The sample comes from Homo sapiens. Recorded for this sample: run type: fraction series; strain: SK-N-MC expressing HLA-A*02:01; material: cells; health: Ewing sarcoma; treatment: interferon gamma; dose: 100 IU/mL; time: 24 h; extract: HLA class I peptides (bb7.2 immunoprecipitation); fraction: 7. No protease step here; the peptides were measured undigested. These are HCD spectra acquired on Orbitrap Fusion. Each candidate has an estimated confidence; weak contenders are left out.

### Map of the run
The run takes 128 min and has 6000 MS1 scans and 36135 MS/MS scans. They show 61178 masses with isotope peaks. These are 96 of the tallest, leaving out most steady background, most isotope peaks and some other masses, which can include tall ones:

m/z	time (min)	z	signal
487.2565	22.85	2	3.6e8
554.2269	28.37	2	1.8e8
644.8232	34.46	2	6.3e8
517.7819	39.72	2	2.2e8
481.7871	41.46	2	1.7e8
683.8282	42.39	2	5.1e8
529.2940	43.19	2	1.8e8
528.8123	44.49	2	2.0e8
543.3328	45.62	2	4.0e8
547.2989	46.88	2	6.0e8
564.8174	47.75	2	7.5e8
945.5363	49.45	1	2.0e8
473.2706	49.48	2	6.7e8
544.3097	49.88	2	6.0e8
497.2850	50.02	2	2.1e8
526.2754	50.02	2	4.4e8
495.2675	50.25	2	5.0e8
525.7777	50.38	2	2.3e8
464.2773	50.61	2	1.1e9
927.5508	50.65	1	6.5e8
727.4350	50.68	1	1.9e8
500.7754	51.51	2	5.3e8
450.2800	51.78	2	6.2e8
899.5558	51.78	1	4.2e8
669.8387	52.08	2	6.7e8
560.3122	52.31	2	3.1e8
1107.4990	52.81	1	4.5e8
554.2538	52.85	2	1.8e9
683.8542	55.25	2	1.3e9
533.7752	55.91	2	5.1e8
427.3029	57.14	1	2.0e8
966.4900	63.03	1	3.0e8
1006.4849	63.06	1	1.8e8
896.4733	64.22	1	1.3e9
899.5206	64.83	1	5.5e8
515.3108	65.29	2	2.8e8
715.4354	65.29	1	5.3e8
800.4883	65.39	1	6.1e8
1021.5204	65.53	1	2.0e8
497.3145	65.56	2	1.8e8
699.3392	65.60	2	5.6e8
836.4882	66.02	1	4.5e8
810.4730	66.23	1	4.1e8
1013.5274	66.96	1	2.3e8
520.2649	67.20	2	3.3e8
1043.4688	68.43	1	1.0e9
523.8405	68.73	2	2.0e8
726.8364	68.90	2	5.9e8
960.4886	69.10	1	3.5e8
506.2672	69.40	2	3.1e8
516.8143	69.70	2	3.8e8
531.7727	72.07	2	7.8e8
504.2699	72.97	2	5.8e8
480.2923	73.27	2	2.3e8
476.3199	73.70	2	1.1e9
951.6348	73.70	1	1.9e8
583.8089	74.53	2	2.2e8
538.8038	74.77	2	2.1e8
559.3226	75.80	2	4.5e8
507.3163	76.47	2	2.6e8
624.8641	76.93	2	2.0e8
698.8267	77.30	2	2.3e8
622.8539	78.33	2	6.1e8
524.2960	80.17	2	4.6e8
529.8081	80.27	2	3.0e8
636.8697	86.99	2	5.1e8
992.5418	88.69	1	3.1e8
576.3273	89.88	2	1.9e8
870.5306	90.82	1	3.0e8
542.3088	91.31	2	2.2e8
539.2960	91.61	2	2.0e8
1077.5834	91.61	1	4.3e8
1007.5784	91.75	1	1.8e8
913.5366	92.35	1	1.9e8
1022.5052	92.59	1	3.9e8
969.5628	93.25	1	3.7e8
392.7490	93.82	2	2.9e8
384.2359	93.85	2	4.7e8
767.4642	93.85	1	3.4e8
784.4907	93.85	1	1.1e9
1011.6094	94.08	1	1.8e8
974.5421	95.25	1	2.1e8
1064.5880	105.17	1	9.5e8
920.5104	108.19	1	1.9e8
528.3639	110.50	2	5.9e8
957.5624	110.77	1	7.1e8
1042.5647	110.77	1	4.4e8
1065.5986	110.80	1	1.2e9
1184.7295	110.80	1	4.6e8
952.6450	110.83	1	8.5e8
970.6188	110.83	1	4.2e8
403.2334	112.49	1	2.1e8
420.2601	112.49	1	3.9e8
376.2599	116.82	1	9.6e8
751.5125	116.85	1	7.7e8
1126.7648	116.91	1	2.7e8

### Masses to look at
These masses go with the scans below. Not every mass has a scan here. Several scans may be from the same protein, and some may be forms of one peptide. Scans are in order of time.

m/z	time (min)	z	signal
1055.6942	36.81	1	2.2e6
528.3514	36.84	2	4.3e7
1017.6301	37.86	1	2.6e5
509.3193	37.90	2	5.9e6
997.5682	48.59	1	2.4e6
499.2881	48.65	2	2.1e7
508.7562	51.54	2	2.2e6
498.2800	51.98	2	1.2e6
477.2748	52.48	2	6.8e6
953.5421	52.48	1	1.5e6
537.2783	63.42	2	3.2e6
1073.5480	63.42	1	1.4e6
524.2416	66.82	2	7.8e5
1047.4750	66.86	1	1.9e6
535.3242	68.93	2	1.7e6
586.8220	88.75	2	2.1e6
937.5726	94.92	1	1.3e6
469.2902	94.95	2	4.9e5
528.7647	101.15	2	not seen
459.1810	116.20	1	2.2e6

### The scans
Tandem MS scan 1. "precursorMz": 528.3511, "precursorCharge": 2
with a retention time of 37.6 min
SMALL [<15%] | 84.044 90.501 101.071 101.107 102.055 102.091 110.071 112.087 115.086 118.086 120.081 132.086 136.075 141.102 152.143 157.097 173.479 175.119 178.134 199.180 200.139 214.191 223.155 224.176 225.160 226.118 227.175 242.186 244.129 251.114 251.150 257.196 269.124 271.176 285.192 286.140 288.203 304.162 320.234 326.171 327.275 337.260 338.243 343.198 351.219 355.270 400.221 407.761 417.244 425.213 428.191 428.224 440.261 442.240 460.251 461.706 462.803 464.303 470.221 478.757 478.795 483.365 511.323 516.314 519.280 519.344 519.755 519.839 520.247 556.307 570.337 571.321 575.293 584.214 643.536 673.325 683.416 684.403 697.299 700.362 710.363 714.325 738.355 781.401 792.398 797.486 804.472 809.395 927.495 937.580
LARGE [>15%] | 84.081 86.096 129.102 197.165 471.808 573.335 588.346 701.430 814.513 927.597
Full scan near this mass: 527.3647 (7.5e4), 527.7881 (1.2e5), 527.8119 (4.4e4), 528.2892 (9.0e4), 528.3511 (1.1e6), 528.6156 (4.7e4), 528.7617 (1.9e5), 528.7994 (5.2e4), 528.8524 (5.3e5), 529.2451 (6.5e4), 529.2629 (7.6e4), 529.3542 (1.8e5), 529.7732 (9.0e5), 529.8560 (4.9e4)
Ions assigned: y2+ = 288.203, y3+ = 417.244, y4+ = 516.314, y5+ = 573.335, y6+ = 701.430, y6++ = 351.219, y7+ = 814.513, y7++ = 407.761, y8+ = 927.597, y8++ = 464.303, b2+ = 242.186, b3+ = 355.270, b4+ = 483.365, b6++ = 320.234, b8++ = 462.803, y2-NH3+ = 271.176, y3-NH3+ = 400.221, y5-NH3+ = 556.307, y6-H2O+ = 683.416, y6-NH3+ = 684.403, y7-NH3+ = 797.486, b2-H2O+ = 224.176, b2-NH3+ = 225.160, b3-H2O+ = 337.260, b3-NH3+ = 338.243, a1+ = 101.107, a2+ = 214.191, a3+ = 327.275, p-H2O++ = 519.344, p-NH3++ = 519.839, GV-CO internal = 129.102, GV internal = 157.097, LI-CO internal = 199.180, LI internal = 227.175, KGV internal = 285.192, GVE internal = 286.140, GVER internal = 442.240, immonium E-H2O = 84.044, immonium K-NH3 = 84.081, immonium L/I = 86.096, immonium E = 102.055, immonium R-NH3 = 112.087
Hits:
  KLIKGVERL - confident, 99%

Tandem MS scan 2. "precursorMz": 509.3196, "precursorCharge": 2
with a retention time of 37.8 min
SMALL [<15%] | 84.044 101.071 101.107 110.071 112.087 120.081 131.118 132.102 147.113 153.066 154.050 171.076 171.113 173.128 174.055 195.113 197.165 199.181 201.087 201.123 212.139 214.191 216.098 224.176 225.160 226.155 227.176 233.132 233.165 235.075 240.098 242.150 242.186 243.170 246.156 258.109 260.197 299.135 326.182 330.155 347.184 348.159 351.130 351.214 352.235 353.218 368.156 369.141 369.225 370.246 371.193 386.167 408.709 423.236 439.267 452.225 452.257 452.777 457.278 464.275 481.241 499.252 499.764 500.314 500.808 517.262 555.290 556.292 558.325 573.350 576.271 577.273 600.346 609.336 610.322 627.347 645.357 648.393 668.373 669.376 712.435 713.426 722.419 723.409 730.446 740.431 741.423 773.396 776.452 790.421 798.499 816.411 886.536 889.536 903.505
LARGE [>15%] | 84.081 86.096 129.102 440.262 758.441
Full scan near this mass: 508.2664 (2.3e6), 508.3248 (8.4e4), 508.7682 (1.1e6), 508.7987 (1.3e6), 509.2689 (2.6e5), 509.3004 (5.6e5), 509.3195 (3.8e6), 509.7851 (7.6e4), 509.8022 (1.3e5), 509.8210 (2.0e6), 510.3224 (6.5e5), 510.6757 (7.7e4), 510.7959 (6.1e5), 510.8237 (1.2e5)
Ions assigned: y1+ = 132.102, y2+ = 260.197, y6+ = 648.393, y7+ = 776.452, y8+ = 889.536, b2+ = 242.186, b3+ = 370.246, b4+ = 457.278, b5+ = 558.325, b6+ = 645.357, b7+ = 758.441, b8+ = 886.536, y2-NH3+ = 243.170, b2-H2O+ = 224.176, b2-NH3+ = 225.160, b3-H2O+ = 352.235, b3-NH3+ = 353.218, b4-H2O+ = 439.267, b6-H2O+ = 627.347, b7-H2O+ = 740.431, a1+ = 101.107, a2+ = 214.191, a7+ = 730.446, p-H2O++ = 500.314, p-NH3++ = 500.808, immonium Q-NH3 = 84.044, immonium K-NH3 = 84.081, immonium L/I = 86.096, immonium Q = 101.071
Hits:
  KLQSTSIKL - confident, 99%
Probably mixed in: ISM(+15.99)IDPPRA (2+, m/z 508.27): b2+ = 201.123, y2+ = 246.156, b3+ = 348.159, y4+ = 440.262, y5+ = 555.290, b5+ = 576.271, y6+ = 668.373

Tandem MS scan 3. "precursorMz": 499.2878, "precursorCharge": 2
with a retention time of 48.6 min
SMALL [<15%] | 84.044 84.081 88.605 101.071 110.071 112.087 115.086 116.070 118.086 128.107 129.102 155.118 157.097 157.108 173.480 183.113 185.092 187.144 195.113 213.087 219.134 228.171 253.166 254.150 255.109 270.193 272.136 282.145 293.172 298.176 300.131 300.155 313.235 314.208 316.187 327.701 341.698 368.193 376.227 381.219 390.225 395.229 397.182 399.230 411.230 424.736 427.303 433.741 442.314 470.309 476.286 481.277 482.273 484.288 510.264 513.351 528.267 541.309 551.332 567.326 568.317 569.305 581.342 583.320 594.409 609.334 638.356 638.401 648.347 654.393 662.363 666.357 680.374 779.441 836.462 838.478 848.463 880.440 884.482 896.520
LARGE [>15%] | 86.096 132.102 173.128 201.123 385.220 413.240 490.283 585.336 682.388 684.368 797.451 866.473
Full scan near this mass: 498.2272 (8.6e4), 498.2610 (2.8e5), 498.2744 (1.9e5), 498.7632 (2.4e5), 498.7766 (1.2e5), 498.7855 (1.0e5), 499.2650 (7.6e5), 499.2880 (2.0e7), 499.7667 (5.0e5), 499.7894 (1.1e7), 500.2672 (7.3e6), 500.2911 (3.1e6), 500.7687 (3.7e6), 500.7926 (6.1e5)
Ions assigned: y1+ = 132.102, y2+ = 219.134, y3+ = 316.187, y4+ = 413.240, y5+ = 528.267, y6+ = 684.368, y7+ = 797.451, y7++ = 399.230, y8+ = 896.520, b2+ = 201.123, b3+ = 314.208, b4+ = 470.309, b5+ = 585.336, b5++ = 293.172, b6+ = 682.388, b6++ = 341.698, b7+ = 779.441, b7++ = 390.225, b8+ = 866.473, b8++ = 433.741, y3-H2O+ = 298.176, y4-H2O+ = 395.229, y6-H2O+ = 666.357, b2-H2O+ = 183.113, b5-H2O+ = 567.326, b7-H2O++ = 381.219, b8-H2O+ = 848.463, b8-H2O++ = 424.736, a2+ = 173.128, a4+ = 442.314, a6+ = 654.393, a8+ = 838.478, p-H2O++ = 490.283, PS-CO internal = 157.097, PS internal = 185.092, PP internal = 195.113, DP internal = 213.087, IR internal = 270.193, RD internal = 272.136, PPS internal = 282.145, IRD internal = 385.220, IRDP internal = 482.273, VIRD internal = 484.288, immonium L/I = 86.096, immonium R-NH3 = 112.087
Hits:
  TVIRDPPSI - confident, 99%

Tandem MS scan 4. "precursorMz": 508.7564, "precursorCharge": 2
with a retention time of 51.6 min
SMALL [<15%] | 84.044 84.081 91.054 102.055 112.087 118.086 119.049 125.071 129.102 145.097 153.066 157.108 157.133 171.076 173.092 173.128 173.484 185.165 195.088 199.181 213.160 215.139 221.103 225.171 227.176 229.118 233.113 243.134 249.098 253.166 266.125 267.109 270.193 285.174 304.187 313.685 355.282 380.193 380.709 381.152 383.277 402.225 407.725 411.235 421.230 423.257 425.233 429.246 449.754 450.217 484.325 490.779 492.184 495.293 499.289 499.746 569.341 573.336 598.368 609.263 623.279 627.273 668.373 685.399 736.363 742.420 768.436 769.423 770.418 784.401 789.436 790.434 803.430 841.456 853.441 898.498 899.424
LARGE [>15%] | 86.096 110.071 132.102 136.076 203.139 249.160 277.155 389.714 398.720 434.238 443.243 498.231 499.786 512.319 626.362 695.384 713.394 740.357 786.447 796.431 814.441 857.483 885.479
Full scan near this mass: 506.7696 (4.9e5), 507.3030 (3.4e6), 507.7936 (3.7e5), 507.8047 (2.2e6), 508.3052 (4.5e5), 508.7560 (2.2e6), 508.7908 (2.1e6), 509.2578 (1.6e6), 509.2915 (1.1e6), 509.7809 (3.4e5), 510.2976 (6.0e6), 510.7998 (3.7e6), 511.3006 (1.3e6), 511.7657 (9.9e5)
Ions assigned: y1+ = 118.086, y2+ = 233.113, y5+ = 498.231, y6+ = 627.273, y7+ = 740.357, y8+ = 853.441, b2+ = 277.155, b7+ = 784.401, b8+ = 899.424, b8++ = 450.217, y6-H2O+ = 609.263, a2+ = 249.160, p-H2O++ = 499.746, HGA internal = 266.125, LEH internal = 380.193, HGAD internal = 381.152, immonium E-H2O = 84.044, immonium L/I = 86.096, immonium E = 102.055, immonium H = 110.071, immonium Y = 136.076
Hits:
  YLLEHGADV - fairly confident, 95%

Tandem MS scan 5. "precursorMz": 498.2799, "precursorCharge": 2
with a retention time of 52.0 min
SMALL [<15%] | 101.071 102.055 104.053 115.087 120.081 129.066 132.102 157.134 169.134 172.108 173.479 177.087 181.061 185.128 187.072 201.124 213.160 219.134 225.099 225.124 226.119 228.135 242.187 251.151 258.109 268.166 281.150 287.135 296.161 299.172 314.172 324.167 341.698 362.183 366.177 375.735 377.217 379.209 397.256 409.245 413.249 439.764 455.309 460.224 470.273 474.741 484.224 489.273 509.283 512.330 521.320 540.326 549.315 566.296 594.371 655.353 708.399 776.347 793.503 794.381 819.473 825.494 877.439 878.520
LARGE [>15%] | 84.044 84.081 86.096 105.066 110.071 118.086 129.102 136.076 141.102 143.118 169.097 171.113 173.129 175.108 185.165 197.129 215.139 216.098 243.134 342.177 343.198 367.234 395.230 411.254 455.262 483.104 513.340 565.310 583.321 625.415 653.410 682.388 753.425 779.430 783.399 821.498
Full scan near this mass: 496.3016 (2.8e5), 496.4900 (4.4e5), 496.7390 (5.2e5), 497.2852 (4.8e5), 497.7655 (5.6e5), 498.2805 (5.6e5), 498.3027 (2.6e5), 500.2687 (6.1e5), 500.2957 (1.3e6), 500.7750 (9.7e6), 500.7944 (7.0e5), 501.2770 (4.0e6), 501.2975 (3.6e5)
Ions assigned: y1+ = 118.086, y3+ = 342.177, y4+ = 455.262, y4++ = 228.135, y5+ = 583.321, y6+ = 682.388, y6++ = 341.698, y7+ = 753.425, y7++ = 377.217, b2+ = 243.134, b3+ = 314.172, y3-H2O+ = 324.167, y5-H2O+ = 565.310, y5-NH3+ = 566.296, b2-H2O+ = 225.124, b3-H2O+ = 296.161, b4-H2O+ = 395.230, a1+ = 102.055, a2+ = 215.139, p-H2O++ = 489.273, AVQ internal = 299.172, QIH internal = 379.209, immonium E-H2O = 84.044, immonium L/I = 86.096, immonium Q = 101.071, immonium H = 110.071
Hits:
  EIAVQIHSV - confident, 99%
Probably mixed in: SQADALKYV (2+, m/z 497.76): b2+ = 216.098, y2+ = 281.150, b3+ = 287.135, y3+ = 409.245, y7+ = 779.430, b8+ = 877.439

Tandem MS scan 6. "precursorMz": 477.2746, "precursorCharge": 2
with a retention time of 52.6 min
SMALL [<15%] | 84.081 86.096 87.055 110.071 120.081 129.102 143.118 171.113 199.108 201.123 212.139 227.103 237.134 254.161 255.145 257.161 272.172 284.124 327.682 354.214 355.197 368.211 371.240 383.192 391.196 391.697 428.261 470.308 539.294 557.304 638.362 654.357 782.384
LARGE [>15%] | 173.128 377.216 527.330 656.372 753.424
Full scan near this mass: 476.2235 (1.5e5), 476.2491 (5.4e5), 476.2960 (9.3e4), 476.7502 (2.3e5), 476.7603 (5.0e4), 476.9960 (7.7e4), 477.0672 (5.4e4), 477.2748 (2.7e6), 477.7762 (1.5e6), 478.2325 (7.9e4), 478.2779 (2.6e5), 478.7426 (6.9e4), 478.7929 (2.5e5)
Ions assigned: y3+ = 371.240, y4+ = 470.308, y5+ = 527.330, y6+ = 656.372, y7+ = 753.424, y7++ = 377.216, b2+ = 201.123, y2-NH3+ = 257.161, y3-NH3+ = 354.214, y6-H2O+ = 638.362, y7-H2O++ = 368.211, a2+ = 173.128, PE-CO internal = 199.108, PE internal = 227.103, PR internal = 254.161, PEG internal = 284.124, PEGV internal = 383.192, immonium L/I = 86.096
Hits:
  SLPEGVPRV - confident, 99%

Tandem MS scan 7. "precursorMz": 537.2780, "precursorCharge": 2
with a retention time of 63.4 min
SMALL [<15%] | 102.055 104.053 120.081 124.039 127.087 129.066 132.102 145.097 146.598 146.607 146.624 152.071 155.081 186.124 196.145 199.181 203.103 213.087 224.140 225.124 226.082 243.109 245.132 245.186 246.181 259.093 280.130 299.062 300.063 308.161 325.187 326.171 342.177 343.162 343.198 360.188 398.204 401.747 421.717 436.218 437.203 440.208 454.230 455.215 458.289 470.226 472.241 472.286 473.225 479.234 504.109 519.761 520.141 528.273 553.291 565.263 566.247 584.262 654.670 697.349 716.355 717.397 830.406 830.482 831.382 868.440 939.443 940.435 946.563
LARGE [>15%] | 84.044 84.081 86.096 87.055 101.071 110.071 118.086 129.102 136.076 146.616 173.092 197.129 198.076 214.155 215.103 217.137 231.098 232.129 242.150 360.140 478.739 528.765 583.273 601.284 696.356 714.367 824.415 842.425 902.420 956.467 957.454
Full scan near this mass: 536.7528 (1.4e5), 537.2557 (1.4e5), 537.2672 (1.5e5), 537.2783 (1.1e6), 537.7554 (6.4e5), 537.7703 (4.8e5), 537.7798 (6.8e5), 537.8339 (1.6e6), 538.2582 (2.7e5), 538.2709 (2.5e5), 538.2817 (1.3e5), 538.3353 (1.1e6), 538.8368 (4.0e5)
Ions assigned: y1+ = 118.086, y2+ = 232.129, y3+ = 360.188, b2+ = 242.150, b3+ = 343.198, b4+ = 472.241, b5+ = 601.284, b6+ = 714.367, b7+ = 842.425, b8+ = 956.467, y2-NH3+ = 215.103, y3-H2O+ = 342.177, y3-NH3+ = 343.162, b2-H2O+ = 224.140, b2-NH3+ = 225.124, b3-H2O+ = 325.187, b3-NH3+ = 326.171, b4-H2O+ = 454.230, b4-NH3+ = 455.215, b5-H2O+ = 583.273, b5-NH3+ = 584.262, b6-H2O+ = 696.356, b7-H2O+ = 824.415, b8-NH3+ = 939.443, a1+ = 101.071, a2+ = 214.155, p-H2O++ = 528.273, p-NH3++ = 528.765, TE-CO internal = 203.103, TE-H2O internal = 213.087, TE internal = 231.098, QN internal = 243.109, EE internal = 259.093, TEE internal = 360.140, LTEE internal = 473.225, immonium E-H2O = 84.044, immonium L/I = 86.096, immonium N = 87.055, immonium E = 102.055
Hits:
  QLTEELQNV - confident, 99%

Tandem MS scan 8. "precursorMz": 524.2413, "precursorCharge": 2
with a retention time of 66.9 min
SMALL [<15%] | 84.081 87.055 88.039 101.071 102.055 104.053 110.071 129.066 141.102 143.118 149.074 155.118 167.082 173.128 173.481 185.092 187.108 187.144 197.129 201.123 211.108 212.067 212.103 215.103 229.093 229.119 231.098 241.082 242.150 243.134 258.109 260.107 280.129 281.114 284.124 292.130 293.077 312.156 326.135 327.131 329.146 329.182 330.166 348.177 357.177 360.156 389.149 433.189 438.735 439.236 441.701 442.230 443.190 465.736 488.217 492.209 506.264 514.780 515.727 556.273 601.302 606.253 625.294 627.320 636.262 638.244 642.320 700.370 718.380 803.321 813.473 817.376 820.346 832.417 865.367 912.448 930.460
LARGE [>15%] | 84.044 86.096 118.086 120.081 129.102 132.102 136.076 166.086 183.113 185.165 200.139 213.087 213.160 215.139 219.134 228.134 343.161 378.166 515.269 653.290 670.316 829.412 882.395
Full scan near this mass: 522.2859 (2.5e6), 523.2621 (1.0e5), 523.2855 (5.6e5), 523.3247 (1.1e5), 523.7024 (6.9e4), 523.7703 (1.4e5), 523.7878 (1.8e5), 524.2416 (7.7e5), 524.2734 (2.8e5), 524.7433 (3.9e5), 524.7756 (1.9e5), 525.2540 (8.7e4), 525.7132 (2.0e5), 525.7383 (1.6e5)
Ions assigned: y1+ = 166.086, y2+ = 281.114, y3+ = 378.166, y4+ = 492.209, y5+ = 606.253, y7+ = 820.346, b2+ = 228.134, b3+ = 343.161, b4+ = 442.230, b5+ = 556.273, b6+ = 670.316, b8+ = 882.395, y3-H2O+ = 360.156, y7-NH3+ = 803.321, b2-NH3+ = 211.108, b3-NH3+ = 326.135, b6-NH3+ = 653.290, b8-NH3+ = 865.367, a1+ = 87.055, a2+ = 200.139, a6+ = 642.320, p-NH3++ = 515.727, PD-CO internal = 185.092, DV-CO internal = 187.108, LD-CO internal = 201.123, NP internal = 212.103, PD internal = 213.087, DV internal = 215.103, NN internal = 229.093, LD internal = 229.119, NPD internal = 327.131, DVN internal = 329.146, DVNN internal = 443.190, immonium L/I = 86.096, immonium D = 88.039, immonium F = 120.081
Hits:
  NLDVNNPDF - confident, 99%
Probably mixed in: IVMQEVETV (2+, m/z 524.27): y1+ = 118.086, b2+ = 213.160, y2+ = 219.134, y3+ = 348.177, b5+ = 601.302, b6+ = 700.370, b7+ = 829.412, b8+ = 930.460

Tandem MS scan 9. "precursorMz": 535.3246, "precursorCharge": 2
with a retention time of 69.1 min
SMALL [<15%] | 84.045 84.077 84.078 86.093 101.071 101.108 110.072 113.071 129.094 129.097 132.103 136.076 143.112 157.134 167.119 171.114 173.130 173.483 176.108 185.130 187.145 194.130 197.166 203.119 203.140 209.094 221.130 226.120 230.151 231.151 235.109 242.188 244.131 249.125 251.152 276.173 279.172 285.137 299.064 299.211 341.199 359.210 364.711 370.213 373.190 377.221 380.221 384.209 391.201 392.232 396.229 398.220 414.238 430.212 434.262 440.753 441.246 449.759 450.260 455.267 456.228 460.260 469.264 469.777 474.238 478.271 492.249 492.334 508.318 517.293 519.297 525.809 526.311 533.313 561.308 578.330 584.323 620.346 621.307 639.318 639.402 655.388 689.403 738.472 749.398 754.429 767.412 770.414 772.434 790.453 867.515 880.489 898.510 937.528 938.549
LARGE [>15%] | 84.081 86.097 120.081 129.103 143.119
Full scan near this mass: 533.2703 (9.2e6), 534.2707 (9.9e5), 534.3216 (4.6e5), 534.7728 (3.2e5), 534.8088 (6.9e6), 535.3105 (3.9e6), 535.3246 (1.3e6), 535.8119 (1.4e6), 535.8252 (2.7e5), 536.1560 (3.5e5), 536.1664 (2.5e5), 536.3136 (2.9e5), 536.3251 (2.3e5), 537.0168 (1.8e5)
Ions assigned: y1+ = 132.103, y2+ = 203.140, b2+ = 242.188, b4+ = 492.334, b5+ = 639.402, b6+ = 738.472, b7+ = 867.515, b7++ = 434.262, b8+ = 938.549, b8++ = 469.777, y2-H2O+ = 185.130, a1+ = 101.108, HFV internal = 384.209, LHF internal = 398.220, immonium E-H2O = 84.045, immonium K-NH3 = 84.081, immonium L/I = 86.097, immonium H = 110.072, immonium F = 120.081
Hits:
  KLLHFVEAI - confident, 98%
Probably mixed in: GLKDFKTFL (2+, m/z 534.81): b2+ = 171.114, y2+ = 279.172, b3+ = 299.211, y3+ = 380.221, b4+ = 414.238, y4+ = 508.318, b5+ = 561.308, y5+ = 655.388, b6+ = 689.403, y6+ = 770.414, b7+ = 790.453, y7+ = 898.510

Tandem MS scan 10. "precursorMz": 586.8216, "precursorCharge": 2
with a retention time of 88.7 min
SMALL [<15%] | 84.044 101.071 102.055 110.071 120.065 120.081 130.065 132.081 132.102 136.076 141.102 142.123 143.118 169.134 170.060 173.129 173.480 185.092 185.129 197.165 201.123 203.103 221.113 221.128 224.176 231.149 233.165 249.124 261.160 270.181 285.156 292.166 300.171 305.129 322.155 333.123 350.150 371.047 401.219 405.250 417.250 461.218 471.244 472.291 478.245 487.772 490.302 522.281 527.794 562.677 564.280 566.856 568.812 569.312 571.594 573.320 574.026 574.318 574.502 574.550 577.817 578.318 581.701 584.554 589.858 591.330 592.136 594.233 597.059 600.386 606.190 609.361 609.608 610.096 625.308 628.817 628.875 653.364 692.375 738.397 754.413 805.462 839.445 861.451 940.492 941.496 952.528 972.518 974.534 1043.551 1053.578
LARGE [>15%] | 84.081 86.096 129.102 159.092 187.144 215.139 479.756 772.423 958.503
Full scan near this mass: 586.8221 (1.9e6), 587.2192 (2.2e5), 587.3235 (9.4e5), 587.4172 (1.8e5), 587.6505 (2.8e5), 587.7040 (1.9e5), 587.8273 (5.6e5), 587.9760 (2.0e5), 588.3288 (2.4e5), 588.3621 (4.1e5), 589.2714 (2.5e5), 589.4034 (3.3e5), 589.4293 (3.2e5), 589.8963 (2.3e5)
Ions assigned: y1+ = 120.065, y2+ = 221.113, y5+ = 609.361, y6+ = 772.423, y7+ = 958.503, y7++ = 479.756, b2+ = 215.139, b3+ = 401.219, b4+ = 564.280, b5+ = 692.375, b6+ = 805.462, b7+ = 952.528, b8+ = 1053.578, y1-H2O+ = 102.055, y2-H2O+ = 203.103, y6-H2O+ = 754.413, y7-H2O+ = 940.492, y7-NH3++ = 471.244, a2+ = 187.144, p-H2O++ = 577.817, FT-CO internal = 221.128, IF-CO internal = 233.165, FT internal = 249.124, IF internal = 261.160, YK internal = 292.166, LW internal = 300.171, WY-CO internal = 322.155, WY internal = 350.150, YKI internal = 405.250, WYK internal = 478.245, KIFT internal = 490.302, LWYK internal = 591.330, immonium K-NH3 = 84.081, immonium L/I = 86.096, immonium F = 120.081, immonium Y = 136.076, immonium W = 159.092, p-H2O++ M+1 = 578.318, y7-H2O+ M+1 = 941.496
Hits:
  TLWYKIFTT - confident, 99%

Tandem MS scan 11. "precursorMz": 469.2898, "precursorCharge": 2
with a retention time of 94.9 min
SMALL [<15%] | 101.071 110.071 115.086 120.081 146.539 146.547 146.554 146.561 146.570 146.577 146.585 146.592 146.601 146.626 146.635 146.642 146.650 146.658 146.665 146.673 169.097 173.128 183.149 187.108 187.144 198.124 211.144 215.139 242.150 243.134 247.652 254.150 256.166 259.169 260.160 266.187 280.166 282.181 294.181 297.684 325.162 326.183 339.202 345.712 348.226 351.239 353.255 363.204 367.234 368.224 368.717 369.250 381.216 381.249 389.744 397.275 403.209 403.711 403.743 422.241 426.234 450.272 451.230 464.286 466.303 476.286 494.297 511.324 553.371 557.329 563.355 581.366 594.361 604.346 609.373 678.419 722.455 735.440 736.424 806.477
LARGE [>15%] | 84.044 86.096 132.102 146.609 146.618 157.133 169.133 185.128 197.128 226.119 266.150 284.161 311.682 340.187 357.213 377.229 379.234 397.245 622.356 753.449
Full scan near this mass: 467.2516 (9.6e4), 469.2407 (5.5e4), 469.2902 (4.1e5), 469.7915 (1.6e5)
Ions assigned: y1+ = 132.102, y2+ = 260.160, y3+ = 357.213, y5+ = 557.329, y7+ = 753.449, b2+ = 185.128, b3+ = 282.181, b4+ = 381.249, b6+ = 581.366, b7+ = 678.419, b8+ = 806.477, y2-H2O+ = 242.150, y2-NH3+ = 243.134, y3-H2O+ = 339.202, y3-NH3+ = 340.187, y7-H2O+ = 735.440, y7-NH3+ = 736.424, b5-H2O+ = 450.272, b6-H2O+ = 563.355, a2+ = 157.133, a4+ = 353.255, a6+ = 553.371, PVS-H2O internal = 266.150, PVS internal = 284.161, LPVS internal = 397.245, SLPQ internal = 426.234, PVSLP internal = 494.297, PVSLPQ internal = 622.356, immonium Q-NH3 = 84.044, immonium L/I = 86.096, immonium Q = 101.071
Hits:
  ALPVSLPQI - confident, 99%

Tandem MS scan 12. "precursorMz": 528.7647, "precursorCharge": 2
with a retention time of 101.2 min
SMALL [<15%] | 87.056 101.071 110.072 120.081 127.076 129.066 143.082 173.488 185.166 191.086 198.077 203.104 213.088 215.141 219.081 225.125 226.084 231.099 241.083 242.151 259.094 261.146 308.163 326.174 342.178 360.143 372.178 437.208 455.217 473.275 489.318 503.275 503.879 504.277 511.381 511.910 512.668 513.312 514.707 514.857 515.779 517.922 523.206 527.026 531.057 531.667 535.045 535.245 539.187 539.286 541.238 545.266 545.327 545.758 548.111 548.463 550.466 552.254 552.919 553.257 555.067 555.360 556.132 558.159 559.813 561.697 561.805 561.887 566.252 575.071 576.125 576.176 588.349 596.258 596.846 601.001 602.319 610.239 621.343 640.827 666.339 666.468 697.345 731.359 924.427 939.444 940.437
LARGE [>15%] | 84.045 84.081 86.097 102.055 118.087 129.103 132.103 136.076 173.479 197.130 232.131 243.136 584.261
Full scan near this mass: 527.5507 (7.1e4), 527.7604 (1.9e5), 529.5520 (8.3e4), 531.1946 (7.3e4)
Relative to scan 7, this peptide measures about 17.03 Da lighter. The peaks in common include that scan's y1+ and y2+. Shifted by that mass: that scan's b2+ to 225.125, b3+ to 326.174, b4+ to 455.217, b5+ to 584.261, b6+ to 697.345.
Ions assigned: y1+ = 118.087, y2+ = 232.131, y4+ = 473.275, y5+ = 602.319, y6+ = 731.359, b2+ = 225.125, b3+ = 326.174, b4+ = 455.217, b5+ = 584.261, b6+ = 697.345, b8+ = 939.444, y3-H2O+ = 342.178, b3-H2O+ = 308.163, b4-H2O+ = 437.208, b5-H2O+ = 566.252, a1+ = 84.045, a2+ = 197.130, TEE internal = 360.143, EEL internal = 372.178, immonium L/I = 86.097, immonium N = 87.056, immonium Q = 101.071, immonium E = 102.055
Hits:
  (-17.03)-QLTEELQNV - confident, 99%

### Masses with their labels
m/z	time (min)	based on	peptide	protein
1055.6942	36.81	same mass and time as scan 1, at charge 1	KLIKGVERL	TNKS (or a close relative)
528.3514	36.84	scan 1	KLIKGVERL	TNKS (or a close relative)
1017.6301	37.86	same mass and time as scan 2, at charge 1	KLQSTSIKL	INTS7
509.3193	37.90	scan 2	KLQSTSIKL	INTS7
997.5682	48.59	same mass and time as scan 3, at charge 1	TVIRDPPSI	CHAF1B
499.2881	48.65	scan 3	TVIRDPPSI	CHAF1B
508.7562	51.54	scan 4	YLLEHGADV	TNKS
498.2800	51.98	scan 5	EIAVQIHSV	DDX20
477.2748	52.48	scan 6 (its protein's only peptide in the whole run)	SLPEGVPRV	PCDH17 (rests on one peptide)
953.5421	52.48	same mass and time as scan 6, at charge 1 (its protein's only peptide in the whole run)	SLPEGVPRV	PCDH17 (rests on one peptide)
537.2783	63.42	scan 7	QLTEELQNV	STXBP4
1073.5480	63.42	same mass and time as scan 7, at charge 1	QLTEELQNV	STXBP4
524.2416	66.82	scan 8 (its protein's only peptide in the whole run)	NLDVNNPDF	RTRAF (rests on one peptide)
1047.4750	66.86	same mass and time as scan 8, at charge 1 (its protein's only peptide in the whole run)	NLDVNNPDF	RTRAF (rests on one peptide)
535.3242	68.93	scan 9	KLLHFVEAI	STXBP4
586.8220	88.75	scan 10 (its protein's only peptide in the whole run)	TLWYKIFTT	TMEM248 (rests on one peptide)
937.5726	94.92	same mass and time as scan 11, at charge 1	ALPVSLPQI	DDX20
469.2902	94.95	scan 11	ALPVSLPQI	DDX20
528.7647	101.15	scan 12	(-17.03)-QLTEELQNV	STXBP4
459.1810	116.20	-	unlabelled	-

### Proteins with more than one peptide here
- Scans 1 and 4: 2 peptides of Poly [ADP-ribose] polymerase tankyrase-1 (TNKS, O95271). These scans cover residues 855-863 and 1078-1086 of its 1327 residues. 1 of the peptides could also come from a close relative.
- Scans 5 and 11: 2 peptides of Probable ATP-dependent RNA helicase DDX20 (DDX20, Q9UHI6). These scans cover residues 141-149 and 567-575 of its 824 residues.
- Scans 7, 9 and 12: 2 peptides of Syntaxin-binding protein 4 (STXBP4, Q6ZWJ1). These scans cover residues 327-335 and 429-437 of its 553 residues.